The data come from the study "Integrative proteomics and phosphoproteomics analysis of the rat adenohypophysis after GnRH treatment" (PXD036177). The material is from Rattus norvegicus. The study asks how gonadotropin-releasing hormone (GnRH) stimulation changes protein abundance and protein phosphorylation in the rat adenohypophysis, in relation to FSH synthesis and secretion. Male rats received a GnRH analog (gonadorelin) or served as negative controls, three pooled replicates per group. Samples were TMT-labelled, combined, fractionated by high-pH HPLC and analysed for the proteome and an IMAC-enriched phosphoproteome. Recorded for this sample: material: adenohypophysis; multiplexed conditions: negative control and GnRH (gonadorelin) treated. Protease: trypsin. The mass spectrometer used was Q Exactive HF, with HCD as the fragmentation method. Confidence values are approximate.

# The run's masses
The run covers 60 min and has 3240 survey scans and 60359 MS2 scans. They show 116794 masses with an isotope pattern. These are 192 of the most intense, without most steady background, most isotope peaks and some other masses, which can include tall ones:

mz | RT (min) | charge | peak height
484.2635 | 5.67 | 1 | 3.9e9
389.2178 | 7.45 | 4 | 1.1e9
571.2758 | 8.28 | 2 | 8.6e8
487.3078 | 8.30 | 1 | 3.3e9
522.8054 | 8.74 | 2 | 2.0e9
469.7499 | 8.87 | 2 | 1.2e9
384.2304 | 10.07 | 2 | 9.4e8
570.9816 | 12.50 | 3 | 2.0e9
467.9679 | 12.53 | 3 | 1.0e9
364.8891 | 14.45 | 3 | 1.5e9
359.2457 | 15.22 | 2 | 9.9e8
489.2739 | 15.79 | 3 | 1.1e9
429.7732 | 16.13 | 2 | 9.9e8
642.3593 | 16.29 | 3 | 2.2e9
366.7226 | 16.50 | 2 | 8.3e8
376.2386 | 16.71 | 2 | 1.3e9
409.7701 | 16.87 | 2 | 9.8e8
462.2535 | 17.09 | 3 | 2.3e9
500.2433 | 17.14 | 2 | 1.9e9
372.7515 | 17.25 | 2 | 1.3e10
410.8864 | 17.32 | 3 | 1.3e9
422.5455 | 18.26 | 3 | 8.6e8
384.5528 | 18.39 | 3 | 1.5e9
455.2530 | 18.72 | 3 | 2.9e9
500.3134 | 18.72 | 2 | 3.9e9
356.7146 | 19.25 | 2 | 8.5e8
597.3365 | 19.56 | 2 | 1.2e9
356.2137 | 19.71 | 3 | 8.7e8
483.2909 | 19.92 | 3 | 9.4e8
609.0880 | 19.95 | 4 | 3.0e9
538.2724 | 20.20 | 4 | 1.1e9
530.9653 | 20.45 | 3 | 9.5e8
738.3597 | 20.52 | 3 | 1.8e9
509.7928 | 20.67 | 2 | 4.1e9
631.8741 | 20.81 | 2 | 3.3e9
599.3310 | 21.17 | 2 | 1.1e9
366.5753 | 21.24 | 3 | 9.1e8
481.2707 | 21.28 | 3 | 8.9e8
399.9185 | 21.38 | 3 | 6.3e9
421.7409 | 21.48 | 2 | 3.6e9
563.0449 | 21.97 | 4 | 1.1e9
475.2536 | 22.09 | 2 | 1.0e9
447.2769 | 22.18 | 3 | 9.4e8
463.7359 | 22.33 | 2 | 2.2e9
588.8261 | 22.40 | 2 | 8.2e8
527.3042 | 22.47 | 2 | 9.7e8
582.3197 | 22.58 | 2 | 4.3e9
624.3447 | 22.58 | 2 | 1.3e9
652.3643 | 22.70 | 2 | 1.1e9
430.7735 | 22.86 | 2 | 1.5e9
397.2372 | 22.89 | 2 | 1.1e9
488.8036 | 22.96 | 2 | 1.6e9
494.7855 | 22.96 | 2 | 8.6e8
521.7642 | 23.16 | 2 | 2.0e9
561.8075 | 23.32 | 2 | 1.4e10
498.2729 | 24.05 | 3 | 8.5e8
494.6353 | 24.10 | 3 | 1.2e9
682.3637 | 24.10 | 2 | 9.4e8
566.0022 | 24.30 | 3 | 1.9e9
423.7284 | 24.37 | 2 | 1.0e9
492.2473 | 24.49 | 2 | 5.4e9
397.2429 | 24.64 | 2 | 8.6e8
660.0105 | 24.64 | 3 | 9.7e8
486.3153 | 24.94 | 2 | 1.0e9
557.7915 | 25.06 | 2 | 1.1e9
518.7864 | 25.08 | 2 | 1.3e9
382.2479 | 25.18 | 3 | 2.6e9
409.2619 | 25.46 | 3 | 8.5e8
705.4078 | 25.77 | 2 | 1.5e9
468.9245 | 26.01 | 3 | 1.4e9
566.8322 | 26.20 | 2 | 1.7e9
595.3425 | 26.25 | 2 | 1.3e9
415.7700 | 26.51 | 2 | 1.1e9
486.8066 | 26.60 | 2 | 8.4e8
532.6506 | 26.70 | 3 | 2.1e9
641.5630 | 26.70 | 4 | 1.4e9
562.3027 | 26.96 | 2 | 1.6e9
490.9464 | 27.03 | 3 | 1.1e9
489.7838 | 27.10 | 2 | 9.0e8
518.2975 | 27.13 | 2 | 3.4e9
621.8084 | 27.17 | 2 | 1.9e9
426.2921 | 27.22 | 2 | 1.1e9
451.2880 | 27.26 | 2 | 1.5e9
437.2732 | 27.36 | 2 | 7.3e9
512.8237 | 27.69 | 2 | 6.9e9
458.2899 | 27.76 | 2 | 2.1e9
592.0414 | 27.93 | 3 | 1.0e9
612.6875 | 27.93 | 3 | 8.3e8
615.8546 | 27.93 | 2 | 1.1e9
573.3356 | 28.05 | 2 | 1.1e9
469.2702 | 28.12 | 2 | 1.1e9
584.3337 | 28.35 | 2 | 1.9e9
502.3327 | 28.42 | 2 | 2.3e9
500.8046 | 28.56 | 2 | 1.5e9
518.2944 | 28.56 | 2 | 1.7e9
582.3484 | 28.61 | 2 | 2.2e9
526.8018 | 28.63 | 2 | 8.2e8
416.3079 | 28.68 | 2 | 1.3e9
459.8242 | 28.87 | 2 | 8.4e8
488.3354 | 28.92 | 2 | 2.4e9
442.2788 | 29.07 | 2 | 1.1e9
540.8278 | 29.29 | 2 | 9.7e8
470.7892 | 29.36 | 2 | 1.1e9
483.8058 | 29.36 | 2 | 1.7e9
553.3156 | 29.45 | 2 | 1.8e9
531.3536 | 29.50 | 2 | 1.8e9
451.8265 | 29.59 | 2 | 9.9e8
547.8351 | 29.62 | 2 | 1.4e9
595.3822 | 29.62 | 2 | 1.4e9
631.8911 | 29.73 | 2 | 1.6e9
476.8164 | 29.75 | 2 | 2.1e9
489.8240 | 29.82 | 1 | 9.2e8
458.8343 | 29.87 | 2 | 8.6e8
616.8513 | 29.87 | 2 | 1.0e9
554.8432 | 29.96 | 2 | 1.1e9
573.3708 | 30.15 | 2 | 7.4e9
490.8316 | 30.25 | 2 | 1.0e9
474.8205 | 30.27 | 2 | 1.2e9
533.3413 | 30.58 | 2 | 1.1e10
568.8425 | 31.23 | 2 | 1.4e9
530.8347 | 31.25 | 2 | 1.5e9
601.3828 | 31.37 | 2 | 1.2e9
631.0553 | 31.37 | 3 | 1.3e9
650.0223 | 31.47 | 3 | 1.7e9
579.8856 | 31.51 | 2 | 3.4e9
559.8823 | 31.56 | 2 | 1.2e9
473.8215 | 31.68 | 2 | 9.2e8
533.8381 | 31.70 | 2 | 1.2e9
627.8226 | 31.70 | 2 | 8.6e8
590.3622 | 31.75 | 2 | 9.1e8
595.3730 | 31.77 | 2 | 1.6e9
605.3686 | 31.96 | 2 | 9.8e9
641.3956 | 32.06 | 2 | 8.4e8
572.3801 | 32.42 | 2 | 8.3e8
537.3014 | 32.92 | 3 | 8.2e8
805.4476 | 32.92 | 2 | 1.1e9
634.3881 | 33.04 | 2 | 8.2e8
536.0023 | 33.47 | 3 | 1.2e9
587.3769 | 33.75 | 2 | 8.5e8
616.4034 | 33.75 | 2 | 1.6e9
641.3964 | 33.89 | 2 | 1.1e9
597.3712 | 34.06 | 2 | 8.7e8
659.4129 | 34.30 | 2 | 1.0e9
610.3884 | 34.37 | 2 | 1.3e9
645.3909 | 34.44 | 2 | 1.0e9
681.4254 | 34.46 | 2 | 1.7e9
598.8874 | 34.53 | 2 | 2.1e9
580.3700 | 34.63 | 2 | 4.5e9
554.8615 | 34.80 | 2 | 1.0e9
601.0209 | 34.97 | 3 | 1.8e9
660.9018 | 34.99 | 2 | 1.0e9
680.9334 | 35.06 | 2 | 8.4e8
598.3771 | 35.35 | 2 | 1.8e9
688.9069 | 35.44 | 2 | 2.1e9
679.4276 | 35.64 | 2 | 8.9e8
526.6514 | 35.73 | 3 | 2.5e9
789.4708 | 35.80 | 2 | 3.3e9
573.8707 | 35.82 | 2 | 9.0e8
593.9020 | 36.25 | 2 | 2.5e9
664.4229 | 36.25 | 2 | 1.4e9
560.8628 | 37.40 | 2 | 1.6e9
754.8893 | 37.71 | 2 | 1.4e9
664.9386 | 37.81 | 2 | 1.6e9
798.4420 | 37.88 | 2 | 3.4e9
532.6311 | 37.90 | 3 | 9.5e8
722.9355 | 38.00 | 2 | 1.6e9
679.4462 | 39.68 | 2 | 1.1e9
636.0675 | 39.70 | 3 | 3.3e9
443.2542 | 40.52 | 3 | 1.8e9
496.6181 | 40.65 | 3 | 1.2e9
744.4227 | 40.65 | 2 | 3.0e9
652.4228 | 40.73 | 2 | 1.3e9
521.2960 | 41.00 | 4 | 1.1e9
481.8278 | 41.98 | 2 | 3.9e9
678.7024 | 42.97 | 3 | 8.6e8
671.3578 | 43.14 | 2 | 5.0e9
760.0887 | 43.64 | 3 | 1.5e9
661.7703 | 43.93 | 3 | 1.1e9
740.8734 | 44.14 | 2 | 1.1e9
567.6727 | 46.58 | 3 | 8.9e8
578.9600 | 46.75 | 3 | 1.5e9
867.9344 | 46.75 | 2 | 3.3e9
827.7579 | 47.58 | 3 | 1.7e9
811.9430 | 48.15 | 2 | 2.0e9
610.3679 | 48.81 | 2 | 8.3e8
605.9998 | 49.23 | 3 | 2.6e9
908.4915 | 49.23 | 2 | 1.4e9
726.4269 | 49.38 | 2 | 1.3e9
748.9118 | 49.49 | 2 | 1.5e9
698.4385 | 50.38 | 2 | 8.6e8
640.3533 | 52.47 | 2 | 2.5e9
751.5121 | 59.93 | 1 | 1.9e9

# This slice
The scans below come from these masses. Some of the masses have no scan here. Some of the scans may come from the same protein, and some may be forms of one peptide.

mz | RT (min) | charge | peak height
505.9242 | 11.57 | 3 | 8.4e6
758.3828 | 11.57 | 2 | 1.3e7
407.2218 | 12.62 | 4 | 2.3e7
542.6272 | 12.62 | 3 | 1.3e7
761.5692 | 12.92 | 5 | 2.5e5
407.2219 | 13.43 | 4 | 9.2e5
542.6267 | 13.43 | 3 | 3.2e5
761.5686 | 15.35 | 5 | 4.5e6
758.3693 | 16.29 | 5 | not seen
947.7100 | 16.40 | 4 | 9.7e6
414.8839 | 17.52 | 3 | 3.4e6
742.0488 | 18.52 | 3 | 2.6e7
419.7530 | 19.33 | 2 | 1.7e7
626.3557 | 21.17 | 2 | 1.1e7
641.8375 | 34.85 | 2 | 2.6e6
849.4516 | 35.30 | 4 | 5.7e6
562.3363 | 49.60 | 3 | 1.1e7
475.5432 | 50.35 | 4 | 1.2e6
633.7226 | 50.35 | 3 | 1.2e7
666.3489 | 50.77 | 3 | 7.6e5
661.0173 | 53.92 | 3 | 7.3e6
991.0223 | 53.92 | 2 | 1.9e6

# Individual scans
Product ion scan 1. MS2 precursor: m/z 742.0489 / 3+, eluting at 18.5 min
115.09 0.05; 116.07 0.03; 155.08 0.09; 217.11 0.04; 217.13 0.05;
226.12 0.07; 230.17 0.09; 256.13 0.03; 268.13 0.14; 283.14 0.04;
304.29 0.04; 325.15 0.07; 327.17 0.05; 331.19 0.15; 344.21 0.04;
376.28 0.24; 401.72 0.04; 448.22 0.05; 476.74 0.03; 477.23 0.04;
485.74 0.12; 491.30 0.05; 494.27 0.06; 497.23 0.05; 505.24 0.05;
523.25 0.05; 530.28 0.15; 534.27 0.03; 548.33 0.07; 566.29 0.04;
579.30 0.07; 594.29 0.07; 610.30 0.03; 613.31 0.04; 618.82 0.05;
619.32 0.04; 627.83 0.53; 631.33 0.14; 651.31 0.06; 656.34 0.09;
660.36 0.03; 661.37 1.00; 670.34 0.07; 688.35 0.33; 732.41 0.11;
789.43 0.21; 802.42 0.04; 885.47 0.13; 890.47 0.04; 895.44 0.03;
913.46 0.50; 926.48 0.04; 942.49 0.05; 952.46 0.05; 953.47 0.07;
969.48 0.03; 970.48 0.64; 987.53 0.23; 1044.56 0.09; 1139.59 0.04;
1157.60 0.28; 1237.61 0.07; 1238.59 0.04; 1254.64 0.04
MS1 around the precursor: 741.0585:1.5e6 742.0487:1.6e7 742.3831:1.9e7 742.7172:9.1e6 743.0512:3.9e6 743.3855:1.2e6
Leading candidate: [TMT6plex]-NGETGPQGPP[Oxidation]GPTGAP[Oxidation]GDK[TMT6plex] (prob. 0.90)
Protein: Collagen alpha-1(III) chain (Col3a1, P13941)
Identified fragments:
mz,ion
376.28,y1 +K[TMT6plex]
491.30,y2 +D
548.33,y3 +G
661.37,y4 +P[Oxidation]
331.19,y4++
732.41,y5 +A
789.43,y6 +G
987.53,y8 +PT
494.27,y8++
1044.56,y9 +G
1157.60,y10 +P[Oxidation]
579.30,y10++
1254.64,y11 +P
627.83,y11++
656.34,y12++ +G
344.21,b1 +[TMT6plex]-N
530.28,b3 +GE
631.33,b4 +T
688.35,b5 +G
913.46,b7 +PQ
970.48,b8 +G
1237.61,b11 +PP[Oxidation]G
1139.59,y10-H2O
618.82,y11-H2O++
619.32,y11-NH3++
613.31,b4-H2O
670.34,b5-H2O
895.44,b7-H2O
952.46,b8-H2O
885.47,a7
942.49,a8
155.08,GP internal
226.12,PQ internal
256.13,TGP internal
268.13,GPP[Oxidation] internal
283.14,GPQ internal
325.15,GPP[Oxidation]G internal
327.17,PTGA internal
497.23,P[Oxidation]GPTGA internal
523.25,PP[Oxidation]GPTG internal
230.17,intact tag

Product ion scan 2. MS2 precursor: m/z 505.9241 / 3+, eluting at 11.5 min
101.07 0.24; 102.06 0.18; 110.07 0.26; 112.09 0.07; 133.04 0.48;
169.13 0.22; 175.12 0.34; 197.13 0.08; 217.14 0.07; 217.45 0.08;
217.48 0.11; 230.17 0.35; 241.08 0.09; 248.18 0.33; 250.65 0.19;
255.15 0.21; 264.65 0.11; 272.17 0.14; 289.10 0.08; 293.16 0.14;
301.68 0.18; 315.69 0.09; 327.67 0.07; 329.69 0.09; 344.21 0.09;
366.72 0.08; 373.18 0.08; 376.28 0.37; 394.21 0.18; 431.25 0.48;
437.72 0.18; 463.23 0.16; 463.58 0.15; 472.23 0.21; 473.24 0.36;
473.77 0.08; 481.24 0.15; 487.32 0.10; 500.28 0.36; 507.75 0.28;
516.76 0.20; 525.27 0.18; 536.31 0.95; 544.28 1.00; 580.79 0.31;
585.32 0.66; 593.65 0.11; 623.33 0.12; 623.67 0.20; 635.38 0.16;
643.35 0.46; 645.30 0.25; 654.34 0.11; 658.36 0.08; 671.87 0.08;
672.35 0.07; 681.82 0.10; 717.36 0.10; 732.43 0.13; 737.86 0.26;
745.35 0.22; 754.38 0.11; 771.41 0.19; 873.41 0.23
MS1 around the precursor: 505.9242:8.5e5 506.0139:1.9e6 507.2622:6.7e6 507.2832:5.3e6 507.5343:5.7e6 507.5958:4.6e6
Leading candidate: [TMT6plex]-NSPGC[Carbamidomethyl]QVASNPR (prob. 0.99)
Protein: 5'-3' exoribonuclease (Xrn2, A6K799)
Identified fragments:
mz,ion
175.12,y1 +R
272.17,y2 +P
473.24,y4 +SN
544.28,y5 +A
643.35,y6 +V
771.41,y7 +Q
344.21,b1 +[TMT6plex]-N
431.25,b2 +S
585.32,b4 +PG
745.35,b5 +C[Carbamidomethyl]
873.41,b6 +Q
255.15,y2-NH3
754.38,y7-NH3
717.36,a5
101.07,Q immonium
112.09,R-NH3 immonium
133.04,C(cam) immonium
230.17,intact tag

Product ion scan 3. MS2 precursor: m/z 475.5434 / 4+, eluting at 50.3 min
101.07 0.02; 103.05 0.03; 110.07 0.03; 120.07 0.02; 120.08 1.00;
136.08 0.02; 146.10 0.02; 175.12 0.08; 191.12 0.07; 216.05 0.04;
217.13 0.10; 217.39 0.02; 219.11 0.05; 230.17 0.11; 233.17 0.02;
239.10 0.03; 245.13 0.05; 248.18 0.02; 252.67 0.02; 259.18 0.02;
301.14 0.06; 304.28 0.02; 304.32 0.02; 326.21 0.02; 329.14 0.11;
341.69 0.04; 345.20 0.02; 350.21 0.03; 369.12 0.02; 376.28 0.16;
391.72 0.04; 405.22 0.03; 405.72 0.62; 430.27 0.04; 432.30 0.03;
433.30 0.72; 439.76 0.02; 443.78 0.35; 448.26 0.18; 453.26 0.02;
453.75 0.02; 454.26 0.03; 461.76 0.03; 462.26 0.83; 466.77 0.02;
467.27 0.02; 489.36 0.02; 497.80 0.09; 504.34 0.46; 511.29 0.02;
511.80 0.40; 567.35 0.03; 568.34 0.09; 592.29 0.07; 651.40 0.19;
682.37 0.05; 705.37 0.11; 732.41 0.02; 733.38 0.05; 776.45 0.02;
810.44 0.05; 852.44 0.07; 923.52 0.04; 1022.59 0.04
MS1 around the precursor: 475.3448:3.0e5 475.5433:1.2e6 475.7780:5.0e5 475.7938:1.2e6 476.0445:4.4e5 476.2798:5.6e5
Leading candidate: [TMT6plex]-SHIDQLVLIFAGK[TMT6plex] (prob. 0.99)
Protein: Ubiquilin 1 (Ubqln1, A0A140TAI1)
Identified fragments:
mz,ion
376.28,y1 +K[TMT6plex]
433.30,y2 +G
504.34,y3 +A
252.67,y3++
651.40,y4 +F
326.21,y4++
454.26,b2 +[TMT6plex]-SH
567.35,b3 +I
682.37,b4 +D
341.69,b4++
810.44,b5 +Q
405.72,b5++
923.52,b6 +L
462.26,b6++
1022.59,b7 +V
511.80,b7++
568.34,b8++ +L
453.26,b6-H2O++
453.75,b6-NH3++
191.12,FA-CO internal
219.11,FA internal
101.07,Q immonium
110.07,H immonium
120.08,F immonium
230.17,intact tag

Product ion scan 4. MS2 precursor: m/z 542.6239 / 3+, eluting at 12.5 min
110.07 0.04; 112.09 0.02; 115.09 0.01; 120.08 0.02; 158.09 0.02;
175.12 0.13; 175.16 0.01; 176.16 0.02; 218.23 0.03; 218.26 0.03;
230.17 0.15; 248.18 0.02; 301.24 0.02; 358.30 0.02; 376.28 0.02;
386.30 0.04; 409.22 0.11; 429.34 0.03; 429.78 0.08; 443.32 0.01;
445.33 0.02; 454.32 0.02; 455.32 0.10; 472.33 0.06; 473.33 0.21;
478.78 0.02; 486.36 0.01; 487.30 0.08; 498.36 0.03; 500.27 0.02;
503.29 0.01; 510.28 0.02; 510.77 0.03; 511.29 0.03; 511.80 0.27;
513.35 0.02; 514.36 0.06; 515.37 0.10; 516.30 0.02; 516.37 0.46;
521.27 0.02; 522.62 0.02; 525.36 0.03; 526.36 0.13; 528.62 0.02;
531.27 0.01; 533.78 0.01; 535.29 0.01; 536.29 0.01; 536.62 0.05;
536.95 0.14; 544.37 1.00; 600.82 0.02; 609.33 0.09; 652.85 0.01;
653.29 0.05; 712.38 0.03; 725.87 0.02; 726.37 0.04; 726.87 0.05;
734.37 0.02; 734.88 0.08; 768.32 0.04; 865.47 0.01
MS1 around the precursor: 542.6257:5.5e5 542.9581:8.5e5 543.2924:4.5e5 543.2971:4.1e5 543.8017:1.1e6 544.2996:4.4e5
Leading candidate: [TMT6plex]-RK[TMT6plex]DDEDSFR (prob. 0.90)
Protein: 5'-3' exoribonuclease (Xrn2, A6K799)
Identified fragments:
mz,ion
175.12,y1 +R
409.22,y3 +SF
653.29,y5 +ED
768.32,y6 +D
429.78,b3++ +[TMT6plex]-RK[TMT6plex]D
487.30,b4++ +D
609.33,b6++ +ED
652.85,b7++ +S
158.09,y1-NH3
600.82,b6-NH3++
536.62,parent-H2O+++
536.95,parent-NH3+++
112.09,R-NH3 immonium
120.08,F immonium
230.17,intact tag

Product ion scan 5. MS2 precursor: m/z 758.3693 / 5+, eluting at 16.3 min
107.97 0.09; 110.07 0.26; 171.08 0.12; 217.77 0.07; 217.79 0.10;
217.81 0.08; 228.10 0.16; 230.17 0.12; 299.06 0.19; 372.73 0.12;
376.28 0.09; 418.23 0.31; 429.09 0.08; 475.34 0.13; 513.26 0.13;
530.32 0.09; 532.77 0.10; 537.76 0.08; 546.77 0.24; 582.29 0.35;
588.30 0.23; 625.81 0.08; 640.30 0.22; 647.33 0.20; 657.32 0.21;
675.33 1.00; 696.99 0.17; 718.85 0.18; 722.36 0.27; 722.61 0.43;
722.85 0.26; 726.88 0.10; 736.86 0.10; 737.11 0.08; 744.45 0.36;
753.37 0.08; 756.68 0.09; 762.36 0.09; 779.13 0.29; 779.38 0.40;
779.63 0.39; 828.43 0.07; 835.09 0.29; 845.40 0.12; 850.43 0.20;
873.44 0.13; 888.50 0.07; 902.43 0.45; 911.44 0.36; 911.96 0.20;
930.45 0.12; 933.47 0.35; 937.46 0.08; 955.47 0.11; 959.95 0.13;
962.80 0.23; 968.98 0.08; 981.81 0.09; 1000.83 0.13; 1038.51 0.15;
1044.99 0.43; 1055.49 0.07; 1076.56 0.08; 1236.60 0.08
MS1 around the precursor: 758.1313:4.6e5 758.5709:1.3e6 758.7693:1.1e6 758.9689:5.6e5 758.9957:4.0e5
Leading candidate: [TMT6plex]-GMP[Oxidation]GSP[Oxidation]GGPGNDGK[TMT6plex]P[Oxidation]GPP[Oxidation]GSQGESGRP[Oxidation]GPP[Oxidation]GPSGPR (prob. 0.30)
Protein: Collagen alpha-1(III) chain (Col3a1, P13941), if the peptide is right
Identified fragments:
mz,ion
625.81,y13++
718.85,y15++ +GE
911.44,y19++
959.95,y20++ +P
640.30,y20+++
1044.99,y22++ +P[Oxidation]G
696.99,y22+++
835.09,y24+++ +GK[TMT6plex]
873.44,y25+++ +D
930.45,y27+++ +GN
962.80,y28+++ +P
981.81,y29+++ +G
1000.83,y30+++ +G
1038.51,y31+++ +P[Oxidation]
418.23,b2 +[TMT6plex]-GM
588.30,b4 +P[Oxidation]G
675.33,b5 +S
845.40,b7 +P[Oxidation]G
902.43,b8 +G
850.43,b14++
513.26,b3-H2O
657.32,b5-H2O
171.08,P[Oxidation]G internal
228.10,P[Oxidation]GG internal
530.32,DGK[TMT6plex] internal
230.17,intact tag

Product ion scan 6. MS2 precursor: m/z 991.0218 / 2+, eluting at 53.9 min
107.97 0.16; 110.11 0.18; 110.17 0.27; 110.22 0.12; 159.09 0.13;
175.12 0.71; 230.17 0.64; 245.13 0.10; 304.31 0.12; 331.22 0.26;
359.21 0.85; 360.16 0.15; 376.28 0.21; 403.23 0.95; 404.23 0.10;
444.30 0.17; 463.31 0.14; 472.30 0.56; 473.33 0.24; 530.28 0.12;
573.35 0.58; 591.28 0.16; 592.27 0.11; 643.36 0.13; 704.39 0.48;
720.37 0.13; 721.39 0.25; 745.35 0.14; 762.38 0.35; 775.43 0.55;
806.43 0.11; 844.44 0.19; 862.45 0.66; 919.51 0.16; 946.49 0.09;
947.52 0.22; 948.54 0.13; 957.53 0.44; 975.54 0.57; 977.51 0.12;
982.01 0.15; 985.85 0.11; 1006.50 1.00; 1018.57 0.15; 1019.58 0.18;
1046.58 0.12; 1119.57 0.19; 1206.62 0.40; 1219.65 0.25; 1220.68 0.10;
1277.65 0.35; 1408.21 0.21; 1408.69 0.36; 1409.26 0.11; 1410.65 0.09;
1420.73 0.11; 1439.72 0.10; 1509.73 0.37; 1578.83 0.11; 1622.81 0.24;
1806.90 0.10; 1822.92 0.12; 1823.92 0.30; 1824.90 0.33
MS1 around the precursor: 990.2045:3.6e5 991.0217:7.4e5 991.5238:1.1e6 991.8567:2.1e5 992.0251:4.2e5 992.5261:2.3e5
Leading candidate: [TMT6plex]-ELTMASLPFPFDVER (prob. 0.99)
Protein: 5'-3' exoribonuclease (Xrn2, A6K799)
Identified fragments:
mz,ion
175.12,y1 +R
403.23,y3 +VE
762.38,y6 +PFD
1006.50,y8 +PF
1119.57,y9 +L
1206.62,y10 +S
1277.65,y11 +A
1408.69,y12 +M
1509.73,y13 +T
1622.81,y14 +L
359.21,b1 +[TMT6plex]-E
472.30,b2 +L
573.35,b3 +T
704.39,b4 +M
775.43,b5 +A
862.45,b6 +S
975.54,b7 +L
1219.65,b9 +PF
1578.83,b12 +PFD
1806.90,b14 +VE
745.35,y6-NH3
844.44,b6-H2O
957.53,b7-H2O
331.22,a1
444.30,a2
982.01,parent-H2O++
245.13,PF internal
360.16,PFD internal
230.17,intact tag

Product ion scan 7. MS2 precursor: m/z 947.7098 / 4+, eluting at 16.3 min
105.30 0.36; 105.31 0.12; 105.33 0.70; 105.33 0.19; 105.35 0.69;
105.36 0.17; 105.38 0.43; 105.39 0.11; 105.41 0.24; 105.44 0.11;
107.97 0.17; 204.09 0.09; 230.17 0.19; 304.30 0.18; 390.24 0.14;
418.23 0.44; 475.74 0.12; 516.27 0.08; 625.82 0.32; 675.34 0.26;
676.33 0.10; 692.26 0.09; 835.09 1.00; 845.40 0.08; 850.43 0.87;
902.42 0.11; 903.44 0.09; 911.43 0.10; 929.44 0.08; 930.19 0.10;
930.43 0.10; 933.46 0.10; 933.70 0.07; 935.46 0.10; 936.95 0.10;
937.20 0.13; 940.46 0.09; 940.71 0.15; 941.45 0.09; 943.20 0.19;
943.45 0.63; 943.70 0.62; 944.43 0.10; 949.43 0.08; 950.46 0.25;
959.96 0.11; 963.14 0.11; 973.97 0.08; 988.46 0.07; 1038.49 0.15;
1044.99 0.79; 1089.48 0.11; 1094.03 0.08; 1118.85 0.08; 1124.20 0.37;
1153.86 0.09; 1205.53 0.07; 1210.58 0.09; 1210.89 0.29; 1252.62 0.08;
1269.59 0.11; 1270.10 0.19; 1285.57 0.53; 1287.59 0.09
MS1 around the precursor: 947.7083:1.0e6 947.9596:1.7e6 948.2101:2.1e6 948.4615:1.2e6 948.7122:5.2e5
Leading candidate: [TMT6plex]-GMP[Oxidation]GSP[Oxidation]GGPGNDGK[TMT6plex]P[Oxidation]GPP[Oxidation]GSQGESGRP[Oxidation]GPP[Oxidation]GPSGPR (prob. 0.30)
Protein: Collagen alpha-1(III) chain (Col3a1, P13941), if the peptide is right
Identified fragments:
mz,ion
950.46,y10
475.74,y10++
625.82,y13++ +SGR
911.43,y19++
959.96,y20++ +P
988.46,y21++ +G
1044.99,y22++ +P[Oxidation]
835.09,y24+++ +GK[TMT6plex]
1038.49,y31+++
1124.20,y34+++ +P[Oxidation]GS
418.23,b2 +[TMT6plex]-GM
675.34,b5 +P[Oxidation]GS
845.40,b7 +P[Oxidation]G
902.42,b8 +G
1285.57,b12
850.43,b14++ +GK[TMT6plex]
935.46,b16++ +P[Oxidation]G
1269.59,b23++
1153.86,b33+++
933.46,y10-NH3
390.24,a2
943.20,parent-H2O++++
943.45,parent-NH3++++
230.17,intact tag
943.70,parent-NH3++++ isotope
1270.10,b23++ isotope

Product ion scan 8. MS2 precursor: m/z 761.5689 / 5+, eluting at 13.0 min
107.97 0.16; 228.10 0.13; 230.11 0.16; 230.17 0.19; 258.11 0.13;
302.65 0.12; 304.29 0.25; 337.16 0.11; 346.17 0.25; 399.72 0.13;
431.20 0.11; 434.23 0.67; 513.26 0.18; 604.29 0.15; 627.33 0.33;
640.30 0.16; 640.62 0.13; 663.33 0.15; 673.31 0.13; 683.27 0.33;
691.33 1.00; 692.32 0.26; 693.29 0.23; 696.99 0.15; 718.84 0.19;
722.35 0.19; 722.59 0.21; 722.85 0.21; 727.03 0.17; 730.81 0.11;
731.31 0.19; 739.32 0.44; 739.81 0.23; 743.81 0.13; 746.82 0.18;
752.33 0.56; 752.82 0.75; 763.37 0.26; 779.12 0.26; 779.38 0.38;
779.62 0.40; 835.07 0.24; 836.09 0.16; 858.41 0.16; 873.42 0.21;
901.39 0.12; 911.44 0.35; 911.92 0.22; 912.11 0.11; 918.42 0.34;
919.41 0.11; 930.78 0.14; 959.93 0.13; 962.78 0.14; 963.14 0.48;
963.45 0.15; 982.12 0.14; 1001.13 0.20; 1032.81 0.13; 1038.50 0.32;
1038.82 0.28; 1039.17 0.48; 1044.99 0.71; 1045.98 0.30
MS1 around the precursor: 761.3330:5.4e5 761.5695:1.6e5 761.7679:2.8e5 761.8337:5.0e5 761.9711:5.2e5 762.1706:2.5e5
Leading candidate: [TMT6plex]-GM[Oxidation]P[Oxidation]GSP[Oxidation]GGPGNDGK[TMT6plex]P[Oxidation]GPP[Oxidation]GSQGESGRP[Oxidation]GPP[Oxidation]GPSGPR (prob. 0.30)
Protein: Collagen alpha-1(III) chain (Col3a1, P13941), if the peptide is right
Identified fragments:
mz,ion
718.84,y15++
911.44,y19++
959.93,y20++ +P
640.30,y20+++
1044.99,y22++ +P[Oxidation]G
696.99,y22+++
835.07,y24+++ +GK[TMT6plex]
873.42,y25+++ +D
962.78,y28+++ +PGN
1038.50,y31+++ +P[Oxidation]GG
434.23,b2 +[TMT6plex]-GM[Oxidation]
604.29,b4 +P[Oxidation]G
691.33,b5 +S
918.42,b8 +P[Oxidation]GG
858.41,b14++
763.37,y8-NH3
673.31,b5-H2O
663.33,a5
228.10,P[Oxidation]GG internal
258.11,P[Oxidation]GS internal
230.17,intact tag

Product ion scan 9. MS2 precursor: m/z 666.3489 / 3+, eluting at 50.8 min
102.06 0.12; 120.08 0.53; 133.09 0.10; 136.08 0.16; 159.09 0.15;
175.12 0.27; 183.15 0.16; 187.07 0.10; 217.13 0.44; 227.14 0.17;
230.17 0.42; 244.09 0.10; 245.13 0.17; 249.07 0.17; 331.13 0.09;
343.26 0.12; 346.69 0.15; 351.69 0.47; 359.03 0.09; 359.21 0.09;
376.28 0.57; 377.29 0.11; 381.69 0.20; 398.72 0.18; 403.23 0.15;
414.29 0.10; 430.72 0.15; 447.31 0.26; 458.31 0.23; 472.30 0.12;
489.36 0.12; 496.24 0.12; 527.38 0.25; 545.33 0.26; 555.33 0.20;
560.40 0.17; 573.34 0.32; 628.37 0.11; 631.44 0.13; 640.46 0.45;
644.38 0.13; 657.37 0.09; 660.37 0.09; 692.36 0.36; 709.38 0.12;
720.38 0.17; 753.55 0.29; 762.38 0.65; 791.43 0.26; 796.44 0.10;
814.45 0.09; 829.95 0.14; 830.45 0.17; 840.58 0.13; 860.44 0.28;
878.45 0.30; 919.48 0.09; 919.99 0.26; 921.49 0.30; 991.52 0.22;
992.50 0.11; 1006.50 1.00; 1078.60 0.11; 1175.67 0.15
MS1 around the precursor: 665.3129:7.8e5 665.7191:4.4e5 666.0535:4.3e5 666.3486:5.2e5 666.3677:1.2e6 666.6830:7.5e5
Compared with scan 6, this peptide measures about 16.00 Da heavier. Shared peaks include scan 6's b1, b2, b3, y1, y3, y6 and y8. Shifted by that mass: scan 6's b4 to 720.38, b5 to 791.43, b6 to 878.45, b7 to 991.52.
Leading candidate: [TMT6plex]-ELTM[Oxidation]ASLPFPFDVER (prob. 0.99)
Protein: 5'-3' exoribonuclease (Xrn2, A6K799)
Identified fragments:
mz,ion
175.12,y1 +R
403.23,y3 +VE
762.38,y6 +PFD
381.69,y6++
1006.50,y8 +PF
359.21,b1 +[TMT6plex]-E
472.30,b2 +L
573.34,b3 +T
720.38,b4 +M[Oxidation]
791.43,b5 +A
878.45,b6 +S
991.52,b7 +L
555.33,b3-H2O
814.45,b6-CH4SO
860.44,b6-H2O
102.06,E immonium
120.08,F immonium
230.17,intact tag

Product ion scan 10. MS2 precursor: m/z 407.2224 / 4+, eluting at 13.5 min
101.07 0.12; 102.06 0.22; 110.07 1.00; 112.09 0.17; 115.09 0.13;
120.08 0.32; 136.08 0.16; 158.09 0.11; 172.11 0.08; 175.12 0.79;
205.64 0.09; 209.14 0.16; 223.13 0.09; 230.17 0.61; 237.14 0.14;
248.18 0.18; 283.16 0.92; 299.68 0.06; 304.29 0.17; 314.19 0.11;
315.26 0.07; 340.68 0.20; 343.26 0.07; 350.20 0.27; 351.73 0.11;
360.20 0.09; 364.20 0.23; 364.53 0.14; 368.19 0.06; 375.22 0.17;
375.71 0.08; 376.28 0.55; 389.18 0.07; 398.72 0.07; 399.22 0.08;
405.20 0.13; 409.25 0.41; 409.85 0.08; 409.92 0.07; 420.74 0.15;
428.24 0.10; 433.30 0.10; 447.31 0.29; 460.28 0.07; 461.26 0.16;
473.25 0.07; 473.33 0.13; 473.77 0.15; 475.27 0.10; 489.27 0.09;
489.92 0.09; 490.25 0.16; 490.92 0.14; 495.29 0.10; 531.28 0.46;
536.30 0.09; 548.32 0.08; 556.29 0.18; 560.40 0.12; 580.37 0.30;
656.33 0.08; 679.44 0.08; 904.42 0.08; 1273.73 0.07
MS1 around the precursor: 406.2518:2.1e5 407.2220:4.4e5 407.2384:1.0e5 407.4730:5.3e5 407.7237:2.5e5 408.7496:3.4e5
Leading candidate: [TMT6plex]-K[TMT6plex]DDEDSFRR (prob. 0.99)
Protein: 5'-3' exoribonuclease (Xrn2, A6K799)
Identified fragments:
mz,ion
175.12,y1 +R
283.16,y4++ +SFR
340.68,y5++ +D
405.20,y6++ +E
351.73,b2++ +[TMT6plex]-K[TMT6plex]D
409.25,b3++ +D
473.77,b4++ +E
531.28,b5++ +D
158.09,y1-NH3
314.19,y2-NH3
460.28,y3-H2O
461.26,y3-NH3
102.06,E immonium
112.09,R-NH3 immonium
120.08,F immonium
230.17,intact tag

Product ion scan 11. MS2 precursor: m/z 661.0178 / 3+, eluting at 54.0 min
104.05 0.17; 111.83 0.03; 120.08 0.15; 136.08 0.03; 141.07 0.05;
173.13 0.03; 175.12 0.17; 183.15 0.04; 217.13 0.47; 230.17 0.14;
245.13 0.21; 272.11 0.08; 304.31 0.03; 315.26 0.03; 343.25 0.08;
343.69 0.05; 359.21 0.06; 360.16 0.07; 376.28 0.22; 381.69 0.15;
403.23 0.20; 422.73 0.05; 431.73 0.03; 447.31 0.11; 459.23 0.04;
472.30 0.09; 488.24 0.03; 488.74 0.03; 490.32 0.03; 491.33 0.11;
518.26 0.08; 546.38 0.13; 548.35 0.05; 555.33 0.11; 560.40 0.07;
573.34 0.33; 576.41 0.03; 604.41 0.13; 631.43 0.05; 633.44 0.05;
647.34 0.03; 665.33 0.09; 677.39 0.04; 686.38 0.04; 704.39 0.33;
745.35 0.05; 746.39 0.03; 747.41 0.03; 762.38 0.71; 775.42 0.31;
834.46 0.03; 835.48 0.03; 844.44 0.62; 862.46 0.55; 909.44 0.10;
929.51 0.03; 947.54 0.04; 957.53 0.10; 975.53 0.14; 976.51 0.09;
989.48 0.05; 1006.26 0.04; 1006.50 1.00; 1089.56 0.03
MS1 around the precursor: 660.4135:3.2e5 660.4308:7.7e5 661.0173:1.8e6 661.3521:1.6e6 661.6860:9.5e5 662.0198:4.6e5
Same neutral mass as scan 6, in a different charge state and at about the same time. Recurring here: that scan's b4, b5, b6, b7, y1, y3, y6 and y8.
Leading candidate: [TMT6plex]-ELTMASLPFPFDVER (prob. 0.99)
Protein: 5'-3' exoribonuclease (Xrn2, A6K799)
Identified fragments:
mz,ion
175.12,y1 +R
403.23,y3 +VE
518.26,y4 +D
665.33,y5 +F
762.38,y6 +P
381.69,y6++
909.44,y7 +F
1006.50,y8 +P
359.21,b1 +[TMT6plex]-E
472.30,b2 +L
573.34,b3 +T
704.39,b4 +M
775.42,b5 +A
862.46,b6 +S
975.53,b7 +L
745.35,y6-NH3
989.48,y8-NH3
555.33,b3-H2O
686.38,b4-H2O
844.44,b6-H2O
957.53,b7-H2O
834.46,a6
947.54,a7
217.13,PF-CO internal
245.13,PF internal
360.16,PFD internal
459.23,PFDV internal
104.05,M immonium
120.08,F immonium
230.17,intact tag

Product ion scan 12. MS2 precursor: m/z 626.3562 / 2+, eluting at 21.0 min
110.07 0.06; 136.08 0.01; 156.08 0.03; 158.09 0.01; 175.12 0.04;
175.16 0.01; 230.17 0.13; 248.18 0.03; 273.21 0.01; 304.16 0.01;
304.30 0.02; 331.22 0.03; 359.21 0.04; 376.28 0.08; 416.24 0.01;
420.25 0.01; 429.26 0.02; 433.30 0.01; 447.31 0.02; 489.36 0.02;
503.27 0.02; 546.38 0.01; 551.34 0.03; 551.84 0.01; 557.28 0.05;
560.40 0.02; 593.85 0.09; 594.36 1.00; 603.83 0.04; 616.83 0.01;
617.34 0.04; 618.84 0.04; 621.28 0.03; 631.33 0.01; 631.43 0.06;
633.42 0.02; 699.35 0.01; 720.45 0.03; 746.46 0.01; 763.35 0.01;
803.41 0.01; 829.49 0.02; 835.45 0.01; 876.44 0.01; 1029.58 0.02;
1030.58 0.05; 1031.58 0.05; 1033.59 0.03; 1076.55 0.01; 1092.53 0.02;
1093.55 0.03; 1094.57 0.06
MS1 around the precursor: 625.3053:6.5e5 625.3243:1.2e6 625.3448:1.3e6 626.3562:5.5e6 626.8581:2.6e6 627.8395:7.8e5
Leading candidate: [TMT6plex]-EM[Oxidation]DAALK[TMT6plex] (prob. 0.90)
Protein: Inter-alpha-trypsin inhibitor heavy chain H3 (Itih3, Q63416)
Identified fragments:
mz,ion
376.28,y1 +K[TMT6plex]
489.36,y2 +L
560.40,y3 +A
631.43,y4 +A
746.46,y5 +D
359.21,b1 +[TMT6plex]-E
621.28,b3 +M[Oxidation]D
763.35,b5 +AA
876.44,b6 +L
829.49,y6-CH4SO
557.28,b3-CH4SO
699.35,b5-CH4SO
331.22,a1
594.36,parent-CH4SO++
617.34,parent-H2O++
230.17,intact tag

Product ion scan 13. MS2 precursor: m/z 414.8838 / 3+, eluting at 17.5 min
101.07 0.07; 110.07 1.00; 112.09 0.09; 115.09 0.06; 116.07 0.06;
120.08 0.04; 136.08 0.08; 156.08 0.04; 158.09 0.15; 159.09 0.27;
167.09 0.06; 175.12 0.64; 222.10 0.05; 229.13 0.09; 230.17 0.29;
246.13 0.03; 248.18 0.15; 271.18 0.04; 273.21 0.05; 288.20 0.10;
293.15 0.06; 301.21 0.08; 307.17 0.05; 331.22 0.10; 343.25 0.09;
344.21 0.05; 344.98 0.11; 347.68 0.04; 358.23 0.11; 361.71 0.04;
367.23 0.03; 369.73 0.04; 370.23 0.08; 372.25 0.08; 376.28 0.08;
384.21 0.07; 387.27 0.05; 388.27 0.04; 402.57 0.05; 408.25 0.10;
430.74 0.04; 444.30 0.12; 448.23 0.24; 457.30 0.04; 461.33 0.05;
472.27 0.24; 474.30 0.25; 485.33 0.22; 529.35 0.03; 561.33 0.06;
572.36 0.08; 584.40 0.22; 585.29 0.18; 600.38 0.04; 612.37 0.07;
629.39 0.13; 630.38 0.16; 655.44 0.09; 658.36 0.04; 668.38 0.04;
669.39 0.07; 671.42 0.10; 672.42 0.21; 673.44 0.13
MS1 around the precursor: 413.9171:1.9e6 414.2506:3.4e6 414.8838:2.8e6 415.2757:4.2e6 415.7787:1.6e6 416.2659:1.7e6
Leading candidate: [TMT6plex]-QNWHC[Carbamidomethyl]LR (prob. 0.99)
Protein: Serine/threonine-protein phosphatase 4 regulatory subunit 1 (Ppp4r1, Q8VI02)
Identified fragments:
mz,ion
175.12,y1 +R
288.20,y2 +L
448.23,y3 +C[Carbamidomethyl]
585.29,y4 +H
293.15,y4++
358.23,b1 +[TMT6plex]-Q
472.27,b2 +N
658.36,b3 +W
158.09,y1-NH3
271.18,y2-NH3
101.07,Q immonium
110.07,H immonium
112.09,R-NH3 immonium
159.09,W immonium
230.17,intact tag
Probable second peptide in the scan: [TMT6plex]-TLQGHSVIR, charge 3, m/z 413.92; its peaks: b2 444.30, y4 474.30, b3 572.36, b4 629.39, y6 668.38

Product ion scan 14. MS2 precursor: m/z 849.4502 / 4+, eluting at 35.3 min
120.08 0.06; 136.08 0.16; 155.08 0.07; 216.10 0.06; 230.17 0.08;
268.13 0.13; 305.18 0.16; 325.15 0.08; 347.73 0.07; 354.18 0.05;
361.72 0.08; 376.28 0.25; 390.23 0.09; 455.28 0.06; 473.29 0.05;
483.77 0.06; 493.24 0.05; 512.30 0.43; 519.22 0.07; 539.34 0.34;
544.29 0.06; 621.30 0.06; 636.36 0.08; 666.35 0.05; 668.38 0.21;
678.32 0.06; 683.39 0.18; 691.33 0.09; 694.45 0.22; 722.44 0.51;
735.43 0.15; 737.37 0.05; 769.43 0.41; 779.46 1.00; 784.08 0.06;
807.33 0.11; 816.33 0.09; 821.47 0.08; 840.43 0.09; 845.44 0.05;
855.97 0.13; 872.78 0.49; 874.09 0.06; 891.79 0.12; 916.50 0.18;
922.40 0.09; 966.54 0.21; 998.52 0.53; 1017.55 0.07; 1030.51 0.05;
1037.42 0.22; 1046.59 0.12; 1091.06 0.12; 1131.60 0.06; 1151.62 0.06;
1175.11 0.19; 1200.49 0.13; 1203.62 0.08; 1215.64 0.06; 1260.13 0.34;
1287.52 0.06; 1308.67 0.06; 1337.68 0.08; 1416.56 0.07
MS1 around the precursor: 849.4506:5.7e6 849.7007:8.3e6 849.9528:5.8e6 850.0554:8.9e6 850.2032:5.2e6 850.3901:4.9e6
Leading candidate: unassigned

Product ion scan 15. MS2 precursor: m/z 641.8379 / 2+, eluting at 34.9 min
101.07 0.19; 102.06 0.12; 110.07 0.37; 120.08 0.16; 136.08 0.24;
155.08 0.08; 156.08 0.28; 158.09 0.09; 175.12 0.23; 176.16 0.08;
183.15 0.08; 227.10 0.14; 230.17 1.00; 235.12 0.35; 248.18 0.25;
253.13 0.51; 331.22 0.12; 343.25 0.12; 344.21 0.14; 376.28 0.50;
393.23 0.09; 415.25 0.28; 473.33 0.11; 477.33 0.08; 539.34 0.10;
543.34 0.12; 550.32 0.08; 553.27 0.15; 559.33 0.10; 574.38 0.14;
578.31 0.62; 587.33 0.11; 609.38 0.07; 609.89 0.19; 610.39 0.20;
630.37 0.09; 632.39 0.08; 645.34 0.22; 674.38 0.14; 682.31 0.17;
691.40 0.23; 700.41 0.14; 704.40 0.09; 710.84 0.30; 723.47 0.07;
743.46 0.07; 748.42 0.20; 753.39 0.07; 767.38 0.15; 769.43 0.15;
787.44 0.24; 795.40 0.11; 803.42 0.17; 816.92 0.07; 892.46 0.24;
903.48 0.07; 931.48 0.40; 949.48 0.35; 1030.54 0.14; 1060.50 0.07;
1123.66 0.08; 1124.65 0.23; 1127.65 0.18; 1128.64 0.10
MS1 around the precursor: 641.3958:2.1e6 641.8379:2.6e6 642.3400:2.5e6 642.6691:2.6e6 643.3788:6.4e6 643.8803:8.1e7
Leading candidate: [TMT6plex]-AELMEQVPH (prob. 0.99)
Protein: Serine/threonine-protein phosphatase 4 regulatory subunit 1 (Ppp4r1, Q8VI02)
Identified fragments:
mz,ion
156.08,y1 +H
253.13,y2 +P
543.34,b3 +[TMT6plex]-AEL
674.38,b4 +M
803.42,b5 +E
931.48,b6 +Q
1030.54,b7 +V
235.12,y2-H2O
903.48,a6
101.07,Q immonium
102.06,E immonium
110.07,H immonium
230.17,intact tag

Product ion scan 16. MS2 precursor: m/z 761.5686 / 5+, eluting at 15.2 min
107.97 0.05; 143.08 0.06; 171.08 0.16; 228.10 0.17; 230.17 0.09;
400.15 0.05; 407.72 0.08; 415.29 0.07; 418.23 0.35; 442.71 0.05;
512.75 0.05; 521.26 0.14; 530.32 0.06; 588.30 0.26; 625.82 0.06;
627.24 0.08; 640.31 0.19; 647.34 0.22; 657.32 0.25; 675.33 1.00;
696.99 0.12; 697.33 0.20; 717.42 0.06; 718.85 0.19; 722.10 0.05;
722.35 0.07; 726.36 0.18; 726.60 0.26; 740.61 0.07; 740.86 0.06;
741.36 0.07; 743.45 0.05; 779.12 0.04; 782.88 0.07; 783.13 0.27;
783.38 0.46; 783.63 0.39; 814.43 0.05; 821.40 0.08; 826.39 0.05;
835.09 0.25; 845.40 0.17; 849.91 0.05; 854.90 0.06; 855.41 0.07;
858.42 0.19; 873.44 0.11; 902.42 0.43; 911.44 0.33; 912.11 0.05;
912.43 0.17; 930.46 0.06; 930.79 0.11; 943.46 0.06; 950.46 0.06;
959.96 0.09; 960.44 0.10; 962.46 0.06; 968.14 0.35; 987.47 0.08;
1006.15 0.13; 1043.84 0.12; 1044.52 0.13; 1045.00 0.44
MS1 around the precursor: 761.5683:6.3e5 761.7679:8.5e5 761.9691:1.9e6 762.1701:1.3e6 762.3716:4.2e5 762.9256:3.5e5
Leading candidate: [TMT6plex]-GMP[Oxidation]GSP[Oxidation]GGP[Oxidation]GNDGK[TMT6plex]P[Oxidation]GPP[Oxidation]GSQGESGRP[Oxidation]GP[Oxidation]PGPSGPR (prob. 0.35)
Protein: Collagen alpha-1(III) chain (Col3a1, P13941), if the peptide is right
Identified fragments:
mz,ion
950.46,y10
625.82,y13++ +SGR
718.85,y15++ +GE
782.88,y16++ +Q
826.39,y17++ +S
854.90,y18++ +G
911.44,y19++ +P[Oxidation]
959.96,y20++ +P
640.31,y20+++
1045.00,y22++ +P[Oxidation]G
696.99,y22+++
835.09,y24+++ +GK[TMT6plex]
873.44,y25+++ +D
930.46,y27+++ +GN
968.14,y28+++ +P[Oxidation]
1006.15,y30+++ +GG
1043.84,y31+++ +P[Oxidation]
418.23,b2 +[TMT6plex]-GM
588.30,b4 +P[Oxidation]G
675.33,b5 +S
845.40,b7 +P[Oxidation]G
902.42,b8 +G
858.42,b14++
943.46,b16++ +P[Oxidation]G
657.32,b5-H2O
849.91,b14-NH3++
647.34,a5
143.08,P[Oxidation]G-CO internal
171.08,P[Oxidation]G internal
228.10,P[Oxidation]GG internal
400.15,P[Oxidation]GND internal
415.29,GK[TMT6plex] internal
530.32,DGK[TMT6plex] internal
814.43,P[Oxidation]GNDGK[TMT6plex] internal
230.17,intact tag
855.41,y18++ isotope
930.79,y27+++ isotope

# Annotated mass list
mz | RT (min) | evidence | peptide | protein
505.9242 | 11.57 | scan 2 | [TMT6plex]-NSPGC[Carbamidomethyl]QVASNPR | Xrn2
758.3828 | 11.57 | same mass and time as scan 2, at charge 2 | [TMT6plex]-NSPGC[Carbamidomethyl]QVASNPR | Xrn2
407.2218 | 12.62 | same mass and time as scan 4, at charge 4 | [TMT6plex]-RK[TMT6plex]DDEDSFR | Xrn2
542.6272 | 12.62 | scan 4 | [TMT6plex]-RK[TMT6plex]DDEDSFR | Xrn2
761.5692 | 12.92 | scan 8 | [TMT6plex]-GM[Oxidation]P[Oxidation]GSP[Oxidation]GGPGNDGK[TMT6plex]P[Oxidation]GPP[Oxidation]GSQGESGRP[Oxidation]GPP[Oxidation]GPSGPR (only a guess) | Col3a1, if the peptide is right
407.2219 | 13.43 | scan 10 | [TMT6plex]-K[TMT6plex]DDEDSFRR | Xrn2
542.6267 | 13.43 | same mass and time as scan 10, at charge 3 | [TMT6plex]-K[TMT6plex]DDEDSFRR | Xrn2
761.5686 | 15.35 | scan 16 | [TMT6plex]-GMP[Oxidation]GSP[Oxidation]GGP[Oxidation]GNDGK[TMT6plex]P[Oxidation]GPP[Oxidation]GSQGESGRP[Oxidation]GP[Oxidation]PGPSGPR (only a guess) | Col3a1, if the peptide is right
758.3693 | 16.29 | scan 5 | [TMT6plex]-GMP[Oxidation]GSP[Oxidation]GGPGNDGK[TMT6plex]P[Oxidation]GPP[Oxidation]GSQGESGRP[Oxidation]GPP[Oxidation]GPSGPR (only a guess) | Col3a1, if the peptide is right
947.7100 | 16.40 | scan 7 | [TMT6plex]-GMP[Oxidation]GSP[Oxidation]GGPGNDGK[TMT6plex]P[Oxidation]GPP[Oxidation]GSQGESGRP[Oxidation]GPP[Oxidation]GPSGPR (only a guess) | Col3a1, if the peptide is right
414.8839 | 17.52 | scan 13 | [TMT6plex]-QNWHC[Carbamidomethyl]LR | Ppp4r1
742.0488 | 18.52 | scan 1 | [TMT6plex]-NGETGPQGPP[Oxidation]GPTGAP[Oxidation]GDK[TMT6plex] | Col3a1
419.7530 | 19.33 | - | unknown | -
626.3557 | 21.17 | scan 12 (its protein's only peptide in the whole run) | [TMT6plex]-EM[Oxidation]DAALK[TMT6plex] | Itih3 (rests on one peptide)
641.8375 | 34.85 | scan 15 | [TMT6plex]-AELMEQVPH | Ppp4r1
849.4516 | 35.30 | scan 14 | unknown | -
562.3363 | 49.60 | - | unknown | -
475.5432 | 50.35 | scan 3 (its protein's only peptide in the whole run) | [TMT6plex]-SHIDQLVLIFAGK[TMT6plex] | Ubqln1 (rests on one peptide)
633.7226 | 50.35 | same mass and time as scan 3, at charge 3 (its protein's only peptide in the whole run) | [TMT6plex]-SHIDQLVLIFAGK[TMT6plex] | Ubqln1 (rests on one peptide)
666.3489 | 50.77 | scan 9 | [TMT6plex]-ELTM[Oxidation]ASLPFPFDVER | Xrn2
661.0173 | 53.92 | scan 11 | [TMT6plex]-ELTMASLPFPFDVER | Xrn2
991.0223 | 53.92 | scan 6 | [TMT6plex]-ELTMASLPFPFDVER | Xrn2

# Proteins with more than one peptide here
- Scans 2, 4, 6, 9, 10 and 11: 4 peptides of 5'-3' exoribonuclease (Xrn2, A6K799). These scans cover residues 316-330, 407-416 and 447-458 of its 951 residues.
- Scans 13 and 15: 2 peptides of Serine/threonine-protein phosphatase 4 regulatory subunit 1 (Ppp4r1, Q8VI02). These scans cover residues 104-112 and 660-666 of its 951 residues.